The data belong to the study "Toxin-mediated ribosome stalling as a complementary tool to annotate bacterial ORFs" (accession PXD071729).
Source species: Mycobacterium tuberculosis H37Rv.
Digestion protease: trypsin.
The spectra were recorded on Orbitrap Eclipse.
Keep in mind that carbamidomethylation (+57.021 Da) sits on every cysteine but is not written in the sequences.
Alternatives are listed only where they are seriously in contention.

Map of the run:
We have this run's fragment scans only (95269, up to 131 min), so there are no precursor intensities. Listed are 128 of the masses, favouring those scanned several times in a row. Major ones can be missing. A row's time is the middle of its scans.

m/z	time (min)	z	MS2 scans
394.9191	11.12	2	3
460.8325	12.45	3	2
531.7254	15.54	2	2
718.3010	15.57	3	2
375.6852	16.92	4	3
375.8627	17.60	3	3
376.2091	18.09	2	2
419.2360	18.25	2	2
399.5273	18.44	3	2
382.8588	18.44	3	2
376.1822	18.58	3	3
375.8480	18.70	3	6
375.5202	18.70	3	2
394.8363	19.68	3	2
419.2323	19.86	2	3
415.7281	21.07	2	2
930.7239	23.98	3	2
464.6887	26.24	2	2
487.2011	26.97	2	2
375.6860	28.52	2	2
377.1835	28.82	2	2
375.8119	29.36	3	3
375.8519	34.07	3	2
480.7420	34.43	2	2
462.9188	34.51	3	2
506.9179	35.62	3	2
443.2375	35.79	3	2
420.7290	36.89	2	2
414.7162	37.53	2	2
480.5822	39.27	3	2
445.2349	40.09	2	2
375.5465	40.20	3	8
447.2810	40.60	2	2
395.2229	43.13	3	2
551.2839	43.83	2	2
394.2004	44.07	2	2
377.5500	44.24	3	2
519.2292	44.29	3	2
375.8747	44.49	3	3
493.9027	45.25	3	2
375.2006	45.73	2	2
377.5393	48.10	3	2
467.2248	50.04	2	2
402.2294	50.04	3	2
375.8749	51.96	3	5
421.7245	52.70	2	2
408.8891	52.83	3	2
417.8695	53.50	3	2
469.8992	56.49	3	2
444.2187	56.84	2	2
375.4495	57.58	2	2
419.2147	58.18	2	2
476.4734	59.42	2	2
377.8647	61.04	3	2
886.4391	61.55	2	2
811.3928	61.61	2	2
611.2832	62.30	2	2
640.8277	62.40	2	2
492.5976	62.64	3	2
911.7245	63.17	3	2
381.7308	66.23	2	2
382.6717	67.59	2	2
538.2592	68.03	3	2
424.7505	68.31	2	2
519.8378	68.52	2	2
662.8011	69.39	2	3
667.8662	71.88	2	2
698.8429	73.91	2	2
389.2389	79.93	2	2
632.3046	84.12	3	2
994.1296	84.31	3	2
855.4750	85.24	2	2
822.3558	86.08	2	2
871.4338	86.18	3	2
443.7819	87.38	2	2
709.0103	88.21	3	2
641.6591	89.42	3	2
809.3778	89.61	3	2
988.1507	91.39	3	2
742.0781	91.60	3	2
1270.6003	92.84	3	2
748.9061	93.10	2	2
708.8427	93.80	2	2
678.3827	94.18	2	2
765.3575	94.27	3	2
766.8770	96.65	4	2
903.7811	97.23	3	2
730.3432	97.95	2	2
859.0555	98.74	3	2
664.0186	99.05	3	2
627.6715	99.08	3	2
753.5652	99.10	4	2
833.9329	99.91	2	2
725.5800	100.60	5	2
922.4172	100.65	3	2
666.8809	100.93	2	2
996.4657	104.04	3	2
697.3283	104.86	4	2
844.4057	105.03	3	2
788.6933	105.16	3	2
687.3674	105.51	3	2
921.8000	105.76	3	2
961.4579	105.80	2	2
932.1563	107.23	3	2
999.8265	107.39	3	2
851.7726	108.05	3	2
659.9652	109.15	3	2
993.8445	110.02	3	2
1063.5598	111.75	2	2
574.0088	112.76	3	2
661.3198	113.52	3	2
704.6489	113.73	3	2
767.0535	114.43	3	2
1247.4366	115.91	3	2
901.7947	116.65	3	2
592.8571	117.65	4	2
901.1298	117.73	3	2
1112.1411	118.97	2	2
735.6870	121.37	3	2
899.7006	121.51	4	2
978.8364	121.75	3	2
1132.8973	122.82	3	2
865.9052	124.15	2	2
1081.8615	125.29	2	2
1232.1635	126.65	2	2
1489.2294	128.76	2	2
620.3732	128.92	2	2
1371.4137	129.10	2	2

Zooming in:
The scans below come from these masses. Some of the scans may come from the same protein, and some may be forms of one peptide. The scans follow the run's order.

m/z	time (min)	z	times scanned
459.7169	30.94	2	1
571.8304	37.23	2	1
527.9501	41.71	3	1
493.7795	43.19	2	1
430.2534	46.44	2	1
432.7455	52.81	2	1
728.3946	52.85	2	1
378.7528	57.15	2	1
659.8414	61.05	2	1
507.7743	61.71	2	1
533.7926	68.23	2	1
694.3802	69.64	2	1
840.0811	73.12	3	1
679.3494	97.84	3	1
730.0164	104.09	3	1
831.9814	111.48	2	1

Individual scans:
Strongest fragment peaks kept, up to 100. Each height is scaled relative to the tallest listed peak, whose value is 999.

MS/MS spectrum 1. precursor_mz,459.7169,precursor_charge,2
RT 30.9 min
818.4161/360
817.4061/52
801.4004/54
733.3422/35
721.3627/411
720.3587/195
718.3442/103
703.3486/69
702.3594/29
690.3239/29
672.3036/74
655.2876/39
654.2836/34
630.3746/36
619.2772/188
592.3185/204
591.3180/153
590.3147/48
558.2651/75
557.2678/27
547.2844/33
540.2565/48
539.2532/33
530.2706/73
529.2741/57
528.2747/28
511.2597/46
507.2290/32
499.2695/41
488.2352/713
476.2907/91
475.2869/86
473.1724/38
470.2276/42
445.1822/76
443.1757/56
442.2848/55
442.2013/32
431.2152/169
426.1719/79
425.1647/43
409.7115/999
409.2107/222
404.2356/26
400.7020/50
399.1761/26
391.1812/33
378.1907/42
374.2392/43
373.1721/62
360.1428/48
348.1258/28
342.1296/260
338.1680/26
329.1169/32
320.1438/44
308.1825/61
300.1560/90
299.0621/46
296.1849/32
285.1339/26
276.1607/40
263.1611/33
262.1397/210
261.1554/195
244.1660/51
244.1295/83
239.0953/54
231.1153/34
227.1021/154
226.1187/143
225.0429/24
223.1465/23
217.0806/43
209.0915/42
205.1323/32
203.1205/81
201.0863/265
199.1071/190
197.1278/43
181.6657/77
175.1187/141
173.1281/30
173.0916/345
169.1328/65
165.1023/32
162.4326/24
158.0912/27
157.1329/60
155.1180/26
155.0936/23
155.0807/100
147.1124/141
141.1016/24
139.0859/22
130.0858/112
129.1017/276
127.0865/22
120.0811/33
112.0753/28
Likeliest peptide: AEVMPEDK
Confidence in the match: 0.99
Next best: none found
Peak labels:
m/z 488.2352: y4
m/z 173.0916: a2
m/z 129.1017: y1-H2O
m/z 201.0863: b2
m/z 342.1296: int(PED)
m/z 262.1397: y2
m/z 619.2772: y5
m/z 147.1124: y1
m/z 130.0858: y1-NH3
m/z 718.3442: y6
m/z 300.1560: b3
m/z 244.1295: y2-H2O
m/z 373.1721: y3-H2O
m/z 470.2276: y4-H2O
m/z 473.1724: int(MPED)
m/z 391.1812: y3

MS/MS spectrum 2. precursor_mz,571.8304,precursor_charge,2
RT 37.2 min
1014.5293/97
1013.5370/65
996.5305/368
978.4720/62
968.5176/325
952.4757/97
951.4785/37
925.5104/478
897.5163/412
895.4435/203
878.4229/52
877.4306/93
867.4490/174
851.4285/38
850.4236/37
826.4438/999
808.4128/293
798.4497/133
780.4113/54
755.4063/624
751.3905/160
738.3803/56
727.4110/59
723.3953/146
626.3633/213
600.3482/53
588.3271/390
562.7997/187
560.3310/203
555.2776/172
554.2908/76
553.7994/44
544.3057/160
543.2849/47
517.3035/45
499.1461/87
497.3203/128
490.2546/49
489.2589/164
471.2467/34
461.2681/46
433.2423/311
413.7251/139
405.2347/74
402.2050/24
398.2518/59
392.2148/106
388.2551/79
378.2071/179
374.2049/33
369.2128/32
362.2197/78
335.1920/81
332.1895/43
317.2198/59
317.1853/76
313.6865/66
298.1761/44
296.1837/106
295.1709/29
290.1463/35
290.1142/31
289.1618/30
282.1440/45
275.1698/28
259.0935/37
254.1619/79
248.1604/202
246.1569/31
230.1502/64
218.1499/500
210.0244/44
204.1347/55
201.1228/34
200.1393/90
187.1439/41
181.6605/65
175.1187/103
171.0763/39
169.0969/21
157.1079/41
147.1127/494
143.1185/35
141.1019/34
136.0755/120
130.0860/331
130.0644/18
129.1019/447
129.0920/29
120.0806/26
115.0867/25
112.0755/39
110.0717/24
Likeliest peptide: RAVAVEEAVAK
Confidence in the match: 0.99
Next best: none found
Peak labels:
m/z 826.4438: b8
m/z 755.4063: b7
m/z 218.1499: y2
m/z 147.1127: y1
m/z 925.5104: b9
m/z 129.1019: y1-H2O
m/z 897.5163: y9-H2O
m/z 130.0860: y1-NH3
m/z 626.3633: b6
m/z 378.2071: b7^2
m/z 413.7251: b8^2
m/z 798.4497: a8
m/z 497.3203: b5
m/z 200.1393: y2-H2O
m/z 388.2551: y4
m/z 313.6865: b6^2
m/z 727.4110: a7
m/z 398.2518: b4
m/z 317.2198: y3
m/z 738.3803: b7-NH3
m/z 517.3035: y5
m/z 259.0935: int(EE)
m/z 201.1228: y2-NH3
Apparently also in the isolation window: RANFVYGSTK, 2+, precursor 571.80. Ions: y2 248.1604, y3 335.1920, y4 392.2148, b4 489.2589, y5 555.2776, b5 588.3271, b6 751.3905, b7 808.4128, b8 895.4435

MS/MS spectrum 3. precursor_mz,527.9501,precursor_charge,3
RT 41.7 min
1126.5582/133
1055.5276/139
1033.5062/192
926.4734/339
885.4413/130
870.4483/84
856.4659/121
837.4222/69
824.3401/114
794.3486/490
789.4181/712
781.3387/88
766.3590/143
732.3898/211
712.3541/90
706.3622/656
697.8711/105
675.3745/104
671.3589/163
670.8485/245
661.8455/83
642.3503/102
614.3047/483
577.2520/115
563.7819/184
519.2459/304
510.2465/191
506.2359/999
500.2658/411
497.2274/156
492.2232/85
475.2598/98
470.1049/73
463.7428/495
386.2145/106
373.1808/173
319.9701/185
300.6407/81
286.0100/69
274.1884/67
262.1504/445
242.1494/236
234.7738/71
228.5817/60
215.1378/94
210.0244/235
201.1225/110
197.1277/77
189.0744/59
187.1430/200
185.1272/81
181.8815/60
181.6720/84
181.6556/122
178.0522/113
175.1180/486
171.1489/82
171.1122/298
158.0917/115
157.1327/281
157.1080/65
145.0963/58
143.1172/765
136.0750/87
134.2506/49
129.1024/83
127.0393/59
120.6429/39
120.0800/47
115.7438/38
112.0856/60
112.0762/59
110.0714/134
Likeliest peptide: AVAITAEHGGTVTAQR
Confidence in the match: 0.99
Next best: none found
Peak labels:
m/z 143.1172: a2
m/z 789.4181: y8
m/z 706.3622: y14^2
m/z 463.7428: y9^2
m/z 175.1180: y1
m/z 614.3047: y12^2
m/z 926.4734: y9
m/z 171.1122: b2
m/z 157.1327: int(AI-CO)
m/z 670.8485: y13^2
m/z 242.1494: b3
m/z 732.3898: y7
m/z 187.1430: int(IT-CO)
m/z 563.7819: y11^2
m/z 1055.5276: y10
m/z 110.0714: Imm-H
m/z 1126.5582: y11
m/z 158.0917: y1-NH3
m/z 201.1225: int(TV)
m/z 675.3745: y6
m/z 475.2598: y4
m/z 215.1378: int(IT)
m/z 661.8455: y13-H2O^2
m/z 185.1272: int(AI)
m/z 197.1277: int(IT-H2O)
m/z 157.1080: y1-H2O
m/z 112.0856: Imm-R-NH3

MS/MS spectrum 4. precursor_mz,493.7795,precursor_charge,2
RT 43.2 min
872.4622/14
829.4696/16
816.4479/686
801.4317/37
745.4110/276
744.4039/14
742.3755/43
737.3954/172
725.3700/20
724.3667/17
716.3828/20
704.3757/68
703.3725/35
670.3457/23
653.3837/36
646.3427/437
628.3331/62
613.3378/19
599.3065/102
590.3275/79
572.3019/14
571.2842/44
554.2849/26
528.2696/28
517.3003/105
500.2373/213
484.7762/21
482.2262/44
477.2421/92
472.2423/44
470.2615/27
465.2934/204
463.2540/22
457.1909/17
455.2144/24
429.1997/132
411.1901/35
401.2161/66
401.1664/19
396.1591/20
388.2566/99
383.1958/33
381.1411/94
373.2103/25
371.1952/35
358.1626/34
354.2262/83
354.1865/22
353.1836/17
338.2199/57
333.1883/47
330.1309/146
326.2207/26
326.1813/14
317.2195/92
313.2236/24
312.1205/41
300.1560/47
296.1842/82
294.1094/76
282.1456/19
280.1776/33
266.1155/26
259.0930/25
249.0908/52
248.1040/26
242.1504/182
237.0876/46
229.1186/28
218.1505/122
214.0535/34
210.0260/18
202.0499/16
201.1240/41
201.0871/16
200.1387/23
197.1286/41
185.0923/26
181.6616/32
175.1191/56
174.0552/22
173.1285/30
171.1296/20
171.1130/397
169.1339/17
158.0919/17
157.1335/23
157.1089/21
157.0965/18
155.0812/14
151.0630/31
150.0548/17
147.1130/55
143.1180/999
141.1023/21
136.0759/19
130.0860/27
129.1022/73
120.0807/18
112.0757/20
Against scan 2, the neutral mass is about 156.10 Da lighter. Shared peaks include that scan's y1, y2, y3, y4 and y5. Moved by the same mass: that scan's b4 to 242.1504 (b3 here), b6 to 470.2615 (b5 here), b7 to 599.3065 (b6 here), b8 to 670.3457 (b7 here).
Likeliest peptide: AVAVEEAVAK
Confidence in the match: 0.99
Next best: none found
Peak labels:
m/z 143.1180: a2
m/z 816.4479: y8
m/z 646.3427: y6
m/z 171.1130: b2
m/z 745.4110: y7
m/z 242.1504: b3
m/z 330.1309: int(EEA)
m/z 429.1997: int(AVEE)
m/z 218.1505: y2
m/z 517.3003: y5
m/z 599.3065: b6
m/z 388.2566: y4
m/z 317.2195: y3
m/z 129.1022: y1-H2O
m/z 628.3331: y6-H2O
m/z 147.1130: y1
m/z 300.1560: int(AVE)
m/z 201.1240: y2-NH3
m/z 312.1205: int(EEA-H2O)
m/z 371.1952: int(EAVA)
m/z 358.1626: int(VEE)
m/z 229.1186: int(VE)
m/z 130.0860: y1-NH3
m/z 470.2615: b5
m/z 373.2103: y7^2
m/z 259.0930: int(EE)
m/z 670.3457: b7
m/z 200.1387: y2-H2O
m/z 484.7762: parent-H2O^2
m/z 282.1456: int(AVE-H2O)
m/z 201.0871: int(EA)
Apparently also in the isolation window: TM(+15.99)FISGASR, 2+, precursor 493.24. Ions: y1 175.1191, b2 249.0908, y3 333.1883, b3 396.1591, y5 477.2421, y6 590.3275, y7 737.3954

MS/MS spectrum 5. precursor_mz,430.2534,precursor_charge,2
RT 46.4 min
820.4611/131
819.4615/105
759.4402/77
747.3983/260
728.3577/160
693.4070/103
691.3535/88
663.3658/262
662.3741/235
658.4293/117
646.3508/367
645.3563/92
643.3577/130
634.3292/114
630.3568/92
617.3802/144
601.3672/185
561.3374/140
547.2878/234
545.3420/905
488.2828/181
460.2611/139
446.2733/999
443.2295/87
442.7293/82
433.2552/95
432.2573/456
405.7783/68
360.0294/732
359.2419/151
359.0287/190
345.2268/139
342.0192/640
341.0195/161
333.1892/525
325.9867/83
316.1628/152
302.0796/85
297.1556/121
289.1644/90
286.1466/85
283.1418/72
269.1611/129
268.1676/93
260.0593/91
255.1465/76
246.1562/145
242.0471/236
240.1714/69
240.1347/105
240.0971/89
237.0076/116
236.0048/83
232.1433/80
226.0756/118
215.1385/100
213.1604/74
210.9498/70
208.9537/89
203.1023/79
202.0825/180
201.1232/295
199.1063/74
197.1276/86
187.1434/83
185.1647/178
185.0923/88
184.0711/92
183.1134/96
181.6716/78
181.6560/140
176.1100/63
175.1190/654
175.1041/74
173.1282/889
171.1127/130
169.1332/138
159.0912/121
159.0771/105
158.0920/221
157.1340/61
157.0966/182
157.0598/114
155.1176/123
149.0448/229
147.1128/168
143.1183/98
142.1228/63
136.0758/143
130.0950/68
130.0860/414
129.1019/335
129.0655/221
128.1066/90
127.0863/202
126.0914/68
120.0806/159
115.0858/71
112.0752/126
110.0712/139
Likeliest peptide: GGSLVITGR
Confidence in the match: 0.99
Next best: none found
Peak labels:
m/z 446.2733: y4
m/z 545.3420: y5
m/z 175.1190: y1
m/z 333.1892: y3
m/z 158.0920: y1-NH3
m/z 202.0825: b3
m/z 316.1628: y3-NH3
m/z 297.1556: b4-H2O
m/z 658.4293: y6
m/z 184.0711: b3-H2O
m/z 232.1433: y2

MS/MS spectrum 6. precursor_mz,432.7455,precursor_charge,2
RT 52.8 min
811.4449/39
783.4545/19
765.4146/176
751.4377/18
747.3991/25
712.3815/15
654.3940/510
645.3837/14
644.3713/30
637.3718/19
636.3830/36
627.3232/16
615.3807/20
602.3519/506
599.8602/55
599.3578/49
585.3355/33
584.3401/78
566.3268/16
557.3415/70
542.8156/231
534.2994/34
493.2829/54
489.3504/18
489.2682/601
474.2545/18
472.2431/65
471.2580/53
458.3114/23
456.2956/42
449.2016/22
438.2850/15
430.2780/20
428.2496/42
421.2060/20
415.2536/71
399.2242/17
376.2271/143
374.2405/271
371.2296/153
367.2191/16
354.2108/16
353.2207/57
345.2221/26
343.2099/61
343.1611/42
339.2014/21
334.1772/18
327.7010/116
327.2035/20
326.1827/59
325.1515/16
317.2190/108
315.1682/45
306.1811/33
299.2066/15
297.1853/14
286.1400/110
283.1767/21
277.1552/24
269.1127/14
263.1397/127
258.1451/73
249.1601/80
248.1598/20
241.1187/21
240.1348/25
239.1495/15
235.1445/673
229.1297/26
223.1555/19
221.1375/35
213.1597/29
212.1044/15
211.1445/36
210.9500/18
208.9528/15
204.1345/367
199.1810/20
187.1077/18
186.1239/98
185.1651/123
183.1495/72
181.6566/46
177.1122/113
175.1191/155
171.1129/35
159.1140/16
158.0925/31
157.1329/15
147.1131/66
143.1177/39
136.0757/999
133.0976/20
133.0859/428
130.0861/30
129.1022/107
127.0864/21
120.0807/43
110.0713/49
Likeliest peptide: VYADVVAK
Confidence in the match: 0.99
Next best: none found
Peak labels:
m/z 136.0757: Imm-Y
m/z 235.1445: a2
m/z 602.3519: y6
m/z 765.4146: y7
m/z 263.1397: b2
m/z 286.1400: int(ADV)
m/z 317.2190: y3
m/z 129.1022: y1-H2O
m/z 584.3401: y6-H2O
m/z 147.1131: y1
m/z 306.1811: a3
m/z 130.0861: y1-NH3
m/z 747.3991: y7-H2O
m/z 449.2016: b4
m/z 421.2060: a4
m/z 334.1772: b3
m/z 299.2066: y3-H2O

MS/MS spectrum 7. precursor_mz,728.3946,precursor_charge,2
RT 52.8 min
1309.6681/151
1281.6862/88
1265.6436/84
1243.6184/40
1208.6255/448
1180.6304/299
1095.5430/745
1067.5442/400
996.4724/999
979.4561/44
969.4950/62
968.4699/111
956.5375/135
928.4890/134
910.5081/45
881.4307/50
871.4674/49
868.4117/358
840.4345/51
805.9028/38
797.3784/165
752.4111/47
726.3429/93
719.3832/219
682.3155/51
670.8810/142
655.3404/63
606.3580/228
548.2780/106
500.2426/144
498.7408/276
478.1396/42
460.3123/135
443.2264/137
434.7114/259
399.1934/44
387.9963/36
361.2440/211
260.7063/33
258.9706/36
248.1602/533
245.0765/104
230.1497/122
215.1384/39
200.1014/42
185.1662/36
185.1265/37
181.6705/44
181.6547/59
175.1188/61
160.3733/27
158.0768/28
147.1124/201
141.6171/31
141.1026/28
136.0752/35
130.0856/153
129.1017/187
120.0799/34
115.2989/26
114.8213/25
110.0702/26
Likeliest peptide: DEVRPEAAQVLTK
Confidence in the match: 0.99
Next best: none found
Peak labels:
m/z 996.4724: b9
m/z 1095.5430: b10
m/z 248.1602: y2
m/z 1208.6255: b11
m/z 1067.5442: a10
m/z 868.4117: b8
m/z 1180.6304: a11
m/z 498.7408: b9^2
m/z 434.7114: b8^2
m/z 606.3580: y11^2
m/z 719.3832: parent-H2O^2
m/z 361.2440: y3
m/z 147.1124: y1
m/z 129.1017: y1-H2O
m/z 797.3784: b7
m/z 130.0856: y1-NH3
m/z 1309.6681: b12
m/z 500.2426: b4
m/z 670.8810: y12^2
m/z 460.3123: y4
m/z 956.5375: y9
m/z 230.1497: y2-H2O
m/z 548.2780: b10^2
m/z 245.0765: b2
m/z 726.3429: b6
m/z 1281.6862: a12
m/z 655.3404: b12^2
m/z 399.1934: b7^2
m/z 979.4561: b9-NH3
m/z 200.1014: int(AQ)
m/z 215.1384: int(LT)

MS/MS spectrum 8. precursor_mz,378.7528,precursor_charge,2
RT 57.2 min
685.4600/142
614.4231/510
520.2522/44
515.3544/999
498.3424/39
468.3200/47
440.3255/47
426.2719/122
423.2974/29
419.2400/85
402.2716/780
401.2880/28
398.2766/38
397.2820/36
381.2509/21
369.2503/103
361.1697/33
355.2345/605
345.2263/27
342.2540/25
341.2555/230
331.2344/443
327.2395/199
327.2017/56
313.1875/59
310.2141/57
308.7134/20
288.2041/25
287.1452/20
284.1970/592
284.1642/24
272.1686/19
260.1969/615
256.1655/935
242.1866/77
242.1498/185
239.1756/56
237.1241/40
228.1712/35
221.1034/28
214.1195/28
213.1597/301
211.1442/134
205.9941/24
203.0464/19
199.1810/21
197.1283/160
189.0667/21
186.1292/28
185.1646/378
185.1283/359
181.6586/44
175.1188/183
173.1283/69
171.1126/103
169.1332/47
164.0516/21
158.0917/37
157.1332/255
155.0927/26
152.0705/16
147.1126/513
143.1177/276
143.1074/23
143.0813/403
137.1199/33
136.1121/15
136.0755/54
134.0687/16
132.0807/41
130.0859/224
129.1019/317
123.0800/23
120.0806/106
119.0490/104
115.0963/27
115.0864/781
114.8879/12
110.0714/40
Likeliest peptide: AAVLAAIK
Confidence in the match: 0.99
Next best: none found
Peak labels:
m/z 515.3544: y5
m/z 256.1655: int(LAA)
m/z 115.0864: a2
m/z 402.2716: y4
m/z 260.1969: y2
m/z 355.2345: b4
m/z 284.1970: int(AVL)
m/z 147.1126: y1
m/z 614.4231: y6
m/z 331.2344: y3
m/z 143.0813: b2
m/z 185.1646: int(VL-CO)
m/z 185.1283: int(LA)
m/z 129.1019: y1-H2O
m/z 213.1597: int(VL)
m/z 143.1177: int(AV-CO)
m/z 157.1332: int(LA-CO)
m/z 130.0859: y1-NH3
m/z 327.2395: a4
m/z 242.1498: b3
m/z 685.4600: y7
m/z 426.2719: b5
m/z 369.2503: int(LAAI)
m/z 171.1126: int(AV)
m/z 242.1866: y2-H2O
m/z 398.2766: a5

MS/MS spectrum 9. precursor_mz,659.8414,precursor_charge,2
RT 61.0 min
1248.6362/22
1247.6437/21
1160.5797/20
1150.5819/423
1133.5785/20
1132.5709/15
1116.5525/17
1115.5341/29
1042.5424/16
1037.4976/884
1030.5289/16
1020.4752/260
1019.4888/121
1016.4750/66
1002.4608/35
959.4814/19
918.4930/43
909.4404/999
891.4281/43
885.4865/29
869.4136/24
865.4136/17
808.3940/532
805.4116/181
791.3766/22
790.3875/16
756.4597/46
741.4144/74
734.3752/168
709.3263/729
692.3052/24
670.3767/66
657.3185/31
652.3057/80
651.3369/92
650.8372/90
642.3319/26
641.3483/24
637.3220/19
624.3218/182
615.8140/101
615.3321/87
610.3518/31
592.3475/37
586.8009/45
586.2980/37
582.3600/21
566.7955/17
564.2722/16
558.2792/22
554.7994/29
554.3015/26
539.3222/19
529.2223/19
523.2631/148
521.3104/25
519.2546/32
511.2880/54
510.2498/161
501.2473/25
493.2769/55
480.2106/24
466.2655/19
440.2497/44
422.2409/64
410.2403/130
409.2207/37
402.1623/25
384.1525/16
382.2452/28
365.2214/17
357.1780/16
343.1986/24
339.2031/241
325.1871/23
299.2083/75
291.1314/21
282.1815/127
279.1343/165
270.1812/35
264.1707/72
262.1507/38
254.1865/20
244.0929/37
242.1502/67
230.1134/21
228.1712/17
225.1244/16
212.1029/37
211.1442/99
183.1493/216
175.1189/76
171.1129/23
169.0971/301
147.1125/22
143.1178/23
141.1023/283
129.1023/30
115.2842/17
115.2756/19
Likeliest peptide: APIQTVGENFSR
Confidence in the match: 0.99
Next best: none found
Peak labels:
m/z 909.4404: y8
m/z 1037.4976: y9
m/z 709.3263: y6
m/z 808.3940: y7
m/z 1150.5819: y10
m/z 169.0971: b2
m/z 141.1023: a2
m/z 1020.4752: y9-NH3
m/z 339.2031: int(PIQ)
m/z 183.1493: int(PI-CO)
m/z 624.3218: y11^2
m/z 510.2498: y9-H2O^2
m/z 523.2631: y4
m/z 410.2403: b4
m/z 282.1815: b3
m/z 1019.4888: y9-H2O
m/z 615.8140: y11-NH3^2
m/z 211.1442: int(PI)
m/z 651.3369: parent-H2O^2 iso1
m/z 650.8372: parent-H2O^2
m/z 652.3057: y5
m/z 175.1189: y1
m/z 264.1707: b3-H2O
m/z 242.1502: int(IQ)
m/z 493.2769: b5-H2O
m/z 511.2880: b5
m/z 440.2497: int(PIQT)
m/z 891.4281: y8-H2O
m/z 262.1507: y2
m/z 244.0929: int(EN)
m/z 409.2207: y3
m/z 592.3475: b6-H2O
m/z 212.1029: int(QT-H2O)
m/z 519.2546: y9^2
m/z 610.3518: b6
m/z 382.2452: a4
m/z 692.3052: y6-NH3
m/z 343.1986: int(IQT)
m/z 325.1871: int(IQT-H2O)
m/z 1248.6362: y11 iso1
m/z 582.3600: a6
m/z 230.1134: int(QT)
m/z 1247.6437: y11
m/z 1133.5785: y10-H2O iso1
m/z 254.1865: a3
m/z 539.3222: int(PIQTV)
m/z 566.7955: y10-H2O^2
m/z 790.3875: y7-H2O
m/z 1132.5709: y10-H2O
Apparently also in the isolation window: GTDQIAPLEM(+15.99)TK, 2+, precursor 660.33. Ions: y1 147.1125, b4 402.1623, y5 637.3220, y6 734.3752, y7 805.4116, y8 918.4930

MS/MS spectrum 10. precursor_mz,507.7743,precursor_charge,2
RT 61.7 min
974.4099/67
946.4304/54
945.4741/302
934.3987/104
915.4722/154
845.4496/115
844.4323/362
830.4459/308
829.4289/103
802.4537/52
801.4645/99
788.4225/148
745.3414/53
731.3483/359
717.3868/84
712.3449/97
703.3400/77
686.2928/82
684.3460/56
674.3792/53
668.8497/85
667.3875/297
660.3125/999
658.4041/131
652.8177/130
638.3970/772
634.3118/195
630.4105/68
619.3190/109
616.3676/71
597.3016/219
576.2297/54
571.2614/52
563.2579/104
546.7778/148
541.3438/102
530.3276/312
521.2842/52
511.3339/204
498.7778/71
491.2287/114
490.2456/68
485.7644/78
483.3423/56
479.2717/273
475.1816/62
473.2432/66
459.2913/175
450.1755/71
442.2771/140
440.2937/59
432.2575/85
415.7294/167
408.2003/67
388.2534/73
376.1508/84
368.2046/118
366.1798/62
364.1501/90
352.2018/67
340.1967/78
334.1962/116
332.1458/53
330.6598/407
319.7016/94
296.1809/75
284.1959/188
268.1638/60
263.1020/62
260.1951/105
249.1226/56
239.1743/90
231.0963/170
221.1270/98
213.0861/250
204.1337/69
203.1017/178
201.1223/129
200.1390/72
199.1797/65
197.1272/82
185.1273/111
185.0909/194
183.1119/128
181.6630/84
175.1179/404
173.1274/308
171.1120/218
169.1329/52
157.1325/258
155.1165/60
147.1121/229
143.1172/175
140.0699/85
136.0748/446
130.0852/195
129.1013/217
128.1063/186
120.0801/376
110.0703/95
Likeliest peptide: VALAPLCDR
Confidence in the match: 0.99
Next best: none found
Peak labels:
m/z 660.3125: y5
m/z 330.6598: y5^2
m/z 175.1179: y1
m/z 844.4323: y7
m/z 731.3483: y6
m/z 171.1120: b2
m/z 284.1959: b3
m/z 143.1172: a2
m/z 915.4722: y8
m/z 563.2579: y4
m/z 450.1755: y3
m/z 366.1798: y6^2
Apparently also in the isolation window: VTETFDYHAAGAIK, 3+, precursor 508.26. Ions: y1 147.1121, b2 201.1223, y2 260.1951, y4 388.2534, y5 459.2913, y6 530.3276, y7 667.3875, y8 830.4459, y9 945.4741

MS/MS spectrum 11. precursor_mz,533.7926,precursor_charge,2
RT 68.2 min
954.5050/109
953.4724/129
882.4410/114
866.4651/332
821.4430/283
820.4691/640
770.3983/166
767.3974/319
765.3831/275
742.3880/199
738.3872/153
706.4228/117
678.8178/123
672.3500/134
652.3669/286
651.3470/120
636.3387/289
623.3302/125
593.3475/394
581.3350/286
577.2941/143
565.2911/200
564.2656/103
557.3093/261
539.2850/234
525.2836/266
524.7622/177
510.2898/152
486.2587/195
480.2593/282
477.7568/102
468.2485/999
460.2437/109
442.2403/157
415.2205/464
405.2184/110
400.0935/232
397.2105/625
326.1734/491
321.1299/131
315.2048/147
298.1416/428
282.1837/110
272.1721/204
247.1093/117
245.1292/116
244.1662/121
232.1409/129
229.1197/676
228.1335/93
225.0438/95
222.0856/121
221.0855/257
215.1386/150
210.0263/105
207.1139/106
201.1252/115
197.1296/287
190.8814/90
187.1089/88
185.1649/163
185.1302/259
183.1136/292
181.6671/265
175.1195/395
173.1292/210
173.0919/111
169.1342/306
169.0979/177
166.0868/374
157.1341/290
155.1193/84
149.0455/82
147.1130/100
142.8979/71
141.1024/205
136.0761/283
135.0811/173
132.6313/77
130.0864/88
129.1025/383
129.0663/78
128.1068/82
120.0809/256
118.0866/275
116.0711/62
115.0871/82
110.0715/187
Likeliest peptide: LAPVEAAPAEV
Confidence in the match: 0.99
Next best: none found
Peak labels:
m/z 468.2485: y5-H2O
m/z 229.1197: y2-H2O
m/z 820.4691: b9
m/z 397.2105: y4-H2O
m/z 326.1734: int(PVE)
m/z 415.2205: y4
m/z 298.1416: int(PAE)
m/z 767.3974: y8-H2O
m/z 157.1341: a2
m/z 581.3350: b6
m/z 652.3669: b7
m/z 118.0866: y1
m/z 525.2836: parent-NH3^2
m/z 185.1302: b2
m/z 539.2850: y6-H2O
m/z 486.2587: y5
m/z 510.2898: b5
m/z 882.4410: y9
m/z 282.1837: b3
Apparently also in the isolation window: LGGTSLFTDR, 2+, precursor 533.78. Ions: y1 175.1195, b3 228.1335, y5 651.3470, y6 738.3872, y9 953.4724

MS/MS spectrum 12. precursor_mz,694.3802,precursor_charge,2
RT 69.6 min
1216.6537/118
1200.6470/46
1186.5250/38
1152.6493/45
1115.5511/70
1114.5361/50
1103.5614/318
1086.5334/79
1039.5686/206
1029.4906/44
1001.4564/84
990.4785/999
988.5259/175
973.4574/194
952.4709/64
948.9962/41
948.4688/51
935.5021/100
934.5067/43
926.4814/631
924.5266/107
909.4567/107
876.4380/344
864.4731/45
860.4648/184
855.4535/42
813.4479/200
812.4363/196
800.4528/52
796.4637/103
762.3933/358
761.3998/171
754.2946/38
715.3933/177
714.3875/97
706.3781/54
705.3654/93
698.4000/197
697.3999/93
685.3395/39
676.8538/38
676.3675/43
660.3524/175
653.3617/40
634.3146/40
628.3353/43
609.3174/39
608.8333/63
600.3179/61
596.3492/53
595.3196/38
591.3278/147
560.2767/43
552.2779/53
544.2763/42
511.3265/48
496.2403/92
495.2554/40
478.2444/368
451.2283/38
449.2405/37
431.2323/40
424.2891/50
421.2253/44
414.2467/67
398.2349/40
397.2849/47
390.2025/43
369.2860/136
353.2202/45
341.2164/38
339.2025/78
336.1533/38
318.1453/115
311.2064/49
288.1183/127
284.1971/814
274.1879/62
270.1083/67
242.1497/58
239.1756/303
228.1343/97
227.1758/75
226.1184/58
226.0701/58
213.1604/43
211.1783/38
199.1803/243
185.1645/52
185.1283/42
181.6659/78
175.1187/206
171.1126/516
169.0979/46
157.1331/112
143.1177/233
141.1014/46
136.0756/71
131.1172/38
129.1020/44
Likeliest peptide: VALINNGNLGM(+15.99)VR selected as M+1
Confidence in the match: 0.90
Next best: none found
Peak labels:
m/z 990.4785: y9
m/z 284.1971: b3
m/z 926.4814: y9-CH4SO
m/z 171.1126: b2
m/z 478.2444: y4
m/z 762.3933: y7
m/z 876.4380: y8
m/z 1103.5614: y10
m/z 199.1803: int(LI-CO)
m/z 143.1177: a2
m/z 175.1187: y1
m/z 1039.5686: y10-CH4SO
m/z 698.4000: y7-CH4SO
m/z 812.4363: y8-CH4SO
m/z 973.4574: y9-NH3
m/z 591.3278: y5
m/z 369.2860: a4
m/z 1216.6537: y11
m/z 157.1331: int(AL-CO)
m/z 228.1343: int(IN)
m/z 705.3654: y6
m/z 1086.5334: y10-NH3
m/z 227.1758: int(LI)
m/z 414.2467: y4-CH4SO
m/z 608.8333: y11^2
m/z 274.1879: y2
m/z 600.3179: y11-NH3^2
m/z 552.2779: y10^2
m/z 511.3265: b5
m/z 397.2849: b4
m/z 1152.6493: y11-CH4SO
m/z 421.2253: y3
m/z 185.1283: int(AL)
m/z 341.2164: int(LIN)

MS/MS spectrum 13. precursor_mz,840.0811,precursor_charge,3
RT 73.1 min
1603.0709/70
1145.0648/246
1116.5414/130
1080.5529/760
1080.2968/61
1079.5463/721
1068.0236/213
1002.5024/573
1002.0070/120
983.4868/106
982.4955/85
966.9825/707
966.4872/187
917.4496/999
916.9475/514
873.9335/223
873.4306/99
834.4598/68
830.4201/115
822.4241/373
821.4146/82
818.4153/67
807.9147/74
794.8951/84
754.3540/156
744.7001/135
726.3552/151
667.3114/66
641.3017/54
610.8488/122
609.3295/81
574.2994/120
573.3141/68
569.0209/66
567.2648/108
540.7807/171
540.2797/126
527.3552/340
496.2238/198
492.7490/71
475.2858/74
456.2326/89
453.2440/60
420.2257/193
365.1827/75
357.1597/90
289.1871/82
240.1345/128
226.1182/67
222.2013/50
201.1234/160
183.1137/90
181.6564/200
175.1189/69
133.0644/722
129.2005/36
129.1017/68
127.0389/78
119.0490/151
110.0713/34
Likeliest peptide: none found

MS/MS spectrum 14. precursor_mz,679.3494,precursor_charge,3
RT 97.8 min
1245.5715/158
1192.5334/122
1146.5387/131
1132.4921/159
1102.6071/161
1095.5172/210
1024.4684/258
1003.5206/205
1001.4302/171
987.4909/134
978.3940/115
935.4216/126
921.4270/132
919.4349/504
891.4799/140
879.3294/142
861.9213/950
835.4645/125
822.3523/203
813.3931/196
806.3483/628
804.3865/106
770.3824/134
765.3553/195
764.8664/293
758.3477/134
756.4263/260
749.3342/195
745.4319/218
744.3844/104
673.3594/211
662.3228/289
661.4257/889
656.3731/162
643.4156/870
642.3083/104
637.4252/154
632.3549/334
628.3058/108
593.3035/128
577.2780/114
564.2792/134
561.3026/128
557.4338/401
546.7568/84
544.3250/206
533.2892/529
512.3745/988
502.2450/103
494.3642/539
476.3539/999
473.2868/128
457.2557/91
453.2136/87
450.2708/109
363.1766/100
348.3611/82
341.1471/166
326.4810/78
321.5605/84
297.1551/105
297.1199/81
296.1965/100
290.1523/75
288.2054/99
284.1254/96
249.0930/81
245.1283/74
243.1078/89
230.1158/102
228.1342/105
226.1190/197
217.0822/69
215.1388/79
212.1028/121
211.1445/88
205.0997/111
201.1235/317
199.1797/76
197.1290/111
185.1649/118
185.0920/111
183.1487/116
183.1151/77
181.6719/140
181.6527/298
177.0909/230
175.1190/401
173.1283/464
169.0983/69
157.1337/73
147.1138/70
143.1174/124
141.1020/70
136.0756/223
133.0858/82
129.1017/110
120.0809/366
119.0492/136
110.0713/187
Likeliest peptide: ISIPPHEECEVLVGLGMR
Confidence in the match: 0.99
Next best: none found
Peak labels:
m/z 861.9213: y15^2
m/z 533.2892: y5
m/z 173.1283: a2
m/z 175.1190: y1
m/z 632.3549: y6
m/z 201.1235: b2
m/z 764.8664: y13^2
m/z 813.3931: y14^2
m/z 110.0713: Imm-H
m/z 1192.5334: b10
m/z 804.3865: y14-H2O^2
m/z 228.1342: int(GLG)
m/z 296.1965: b3-H2O
m/z 183.1151: b2-H2O

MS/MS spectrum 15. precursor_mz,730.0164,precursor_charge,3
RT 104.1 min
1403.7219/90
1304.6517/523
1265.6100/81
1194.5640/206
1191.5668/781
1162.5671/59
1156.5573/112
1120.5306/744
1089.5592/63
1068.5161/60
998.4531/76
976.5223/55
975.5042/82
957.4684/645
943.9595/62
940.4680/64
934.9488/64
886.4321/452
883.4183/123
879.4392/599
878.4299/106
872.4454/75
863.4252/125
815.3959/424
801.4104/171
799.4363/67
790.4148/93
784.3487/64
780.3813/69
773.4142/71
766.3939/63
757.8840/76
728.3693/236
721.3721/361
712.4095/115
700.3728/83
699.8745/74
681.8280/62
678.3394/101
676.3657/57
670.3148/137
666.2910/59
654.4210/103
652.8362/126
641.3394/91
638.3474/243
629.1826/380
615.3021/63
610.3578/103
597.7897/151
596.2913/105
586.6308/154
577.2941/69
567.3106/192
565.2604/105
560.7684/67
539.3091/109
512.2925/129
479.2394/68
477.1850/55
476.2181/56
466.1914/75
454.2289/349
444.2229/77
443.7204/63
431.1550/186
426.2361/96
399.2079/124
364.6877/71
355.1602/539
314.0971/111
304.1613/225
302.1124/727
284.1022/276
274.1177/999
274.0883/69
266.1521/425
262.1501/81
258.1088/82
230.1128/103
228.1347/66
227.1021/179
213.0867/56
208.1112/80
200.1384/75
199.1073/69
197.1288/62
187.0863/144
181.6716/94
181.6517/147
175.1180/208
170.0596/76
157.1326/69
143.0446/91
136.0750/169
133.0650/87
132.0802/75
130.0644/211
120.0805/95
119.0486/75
Likeliest peptide: DWEPEQVLAYAASSEIHSR
Confidence in the match: 0.99
Next best: none found
Peak labels:
m/z 274.1177: a2
m/z 1191.5668: y11
m/z 1120.5306: y10
m/z 302.1124: b2
m/z 957.4684: y9
m/z 879.4392: y16^2
m/z 355.1602: int(PEQ)
m/z 1304.6517: y12
m/z 886.4321: y8
m/z 815.3959: y7
m/z 454.2289: int(PEQV)
m/z 284.1022: b2-H2O
m/z 638.3474: int(PEQVLA)
m/z 728.3693: y6
m/z 175.1180: y1
m/z 567.3106: int(PEQVL)
m/z 431.1550: b3
m/z 227.1021: int(EP)
m/z 136.0750: Imm-Y
m/z 586.6308: y16^3
m/z 512.2925: y4
m/z 652.8362: y12^2
m/z 399.2079: y3
m/z 596.2913: y11^2
m/z 230.1128: int(AAS)
m/z 641.3394: y5
m/z 1403.7219: y13
m/z 258.1088: int(EQ)
m/z 262.1501: y2
m/z 757.8840: y14-NH3^2
m/z 998.4531: b18-H2O^2
m/z 200.1384: int(QV-CO)
m/z 364.6877: y6^2
m/z 199.1073: int(EP-CO)
m/z 479.2394: y9^2
m/z 560.7684: y10^2
m/z 228.1347: int(QV)
m/z 934.9488: y17-H2O^2
m/z 766.3939: y14^2
m/z 443.7204: y8^2
m/z 943.9595: y17^2

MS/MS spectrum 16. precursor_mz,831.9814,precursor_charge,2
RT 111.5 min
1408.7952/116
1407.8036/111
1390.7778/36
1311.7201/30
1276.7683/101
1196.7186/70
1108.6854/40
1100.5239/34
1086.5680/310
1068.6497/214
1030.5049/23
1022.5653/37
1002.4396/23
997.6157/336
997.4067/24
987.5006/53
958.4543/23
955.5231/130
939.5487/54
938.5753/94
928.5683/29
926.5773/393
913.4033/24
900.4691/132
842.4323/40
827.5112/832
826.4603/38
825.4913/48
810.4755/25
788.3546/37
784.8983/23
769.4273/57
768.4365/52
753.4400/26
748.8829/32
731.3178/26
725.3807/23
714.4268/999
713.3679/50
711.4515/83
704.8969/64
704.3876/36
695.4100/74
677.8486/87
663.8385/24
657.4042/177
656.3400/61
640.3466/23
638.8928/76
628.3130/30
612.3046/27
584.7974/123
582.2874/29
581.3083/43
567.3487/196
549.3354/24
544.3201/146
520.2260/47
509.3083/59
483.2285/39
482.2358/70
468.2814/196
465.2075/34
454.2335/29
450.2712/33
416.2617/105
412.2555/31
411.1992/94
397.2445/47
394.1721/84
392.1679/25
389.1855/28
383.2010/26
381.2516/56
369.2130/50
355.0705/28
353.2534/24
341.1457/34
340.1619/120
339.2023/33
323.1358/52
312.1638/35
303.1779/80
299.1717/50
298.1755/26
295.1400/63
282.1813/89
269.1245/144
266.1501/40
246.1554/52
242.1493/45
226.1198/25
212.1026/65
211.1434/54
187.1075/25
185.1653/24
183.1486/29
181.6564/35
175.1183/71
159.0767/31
Likeliest peptide: SALDPAGILNPGVLLGR
Confidence in the match: 0.90
Next best: none found
Peak labels:
m/z 1276.7683: y13
m/z 938.5753: y9
m/z 711.4515: y7
m/z 638.8928: y13^2
m/z 175.1183: y1
m/z 825.4913: y8
m/z 1108.6854: y11
m/z 159.0767: b2
m/z 612.3046: b7
m/z 725.3807: b8
Apparently also in the isolation window: VSPLAVQMIM(+15.99)PNGAAAVIGLQLGAR, 3+, precursor 831.80. Ions: b2 187.1075, y2 246.1554, y3 303.1779, b4 397.2445, y4 416.2617, b5 468.2814, y5 544.3201, b6 567.3487, y6 657.4042, b7 695.4100, y7 714.4268, y8 827.5112, y9 926.5773, y10 997.6157, y11 1068.6497, b10 1086.5680, y15 1407.8036

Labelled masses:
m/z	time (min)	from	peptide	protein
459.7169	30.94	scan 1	AEVMPEDK	ctpC
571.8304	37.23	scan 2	RAVAVEEAVAK	ctpC
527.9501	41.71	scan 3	AVAITAEHGGTVTAQR	agpS
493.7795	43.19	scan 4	AVAVEEAVAK	ctpC
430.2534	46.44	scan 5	GGSLVITGR	bacA
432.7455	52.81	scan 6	VYADVVAK	Possible methyltransferase (Methylase) (P96395)
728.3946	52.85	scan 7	DEVRPEAAQVLTK	ctpC
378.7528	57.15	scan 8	AAVLAAIK	ctpC
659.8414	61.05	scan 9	APIQTVGENFSR	ctpC
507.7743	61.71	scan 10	VALAPLCDR	bacA
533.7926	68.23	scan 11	LAPVEAAPAEV	bacA
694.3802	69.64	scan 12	VALINNGNLGM(+15.99)VR selected as M+1	ilvB1
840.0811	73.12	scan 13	unknown	-
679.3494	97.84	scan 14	ISIPPHEECEVLVGLGMR	ctpC
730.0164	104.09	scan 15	DWEPEQVLAYAASSEIHSR	ctpC
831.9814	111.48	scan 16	SALDPAGILNPGVLLGR	agpS

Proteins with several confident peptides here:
- Scans 1, 2, 4, 7, 8, 9, 14 and 15: 8 peptides of Manganese-exporting P-type ATPase (ctpC, P9WPT5). These scans cover residues 26-36, 64-71, 322-333, 429-447, 463-480, 538-550 and 584-591 of its 718 residues.
- Scans 3 and 16: 2 peptides of Possible alkyldihydroxyacetonephosphate synthase AgpS (Alkyl-DHAP synthase) (Alkylglycerone-phosphate synthase) (agpS, O05784). These scans cover residues 342-357 and 511-527 of its 527 residues.
- Scans 5, 10 and 11: 3 peptides of Hydrophilic compounds import ATP-binding/permease protein BacA (bacA, P9WQI9). These scans cover residues 453-461, 532-540 and 629-639 of its 639 residues.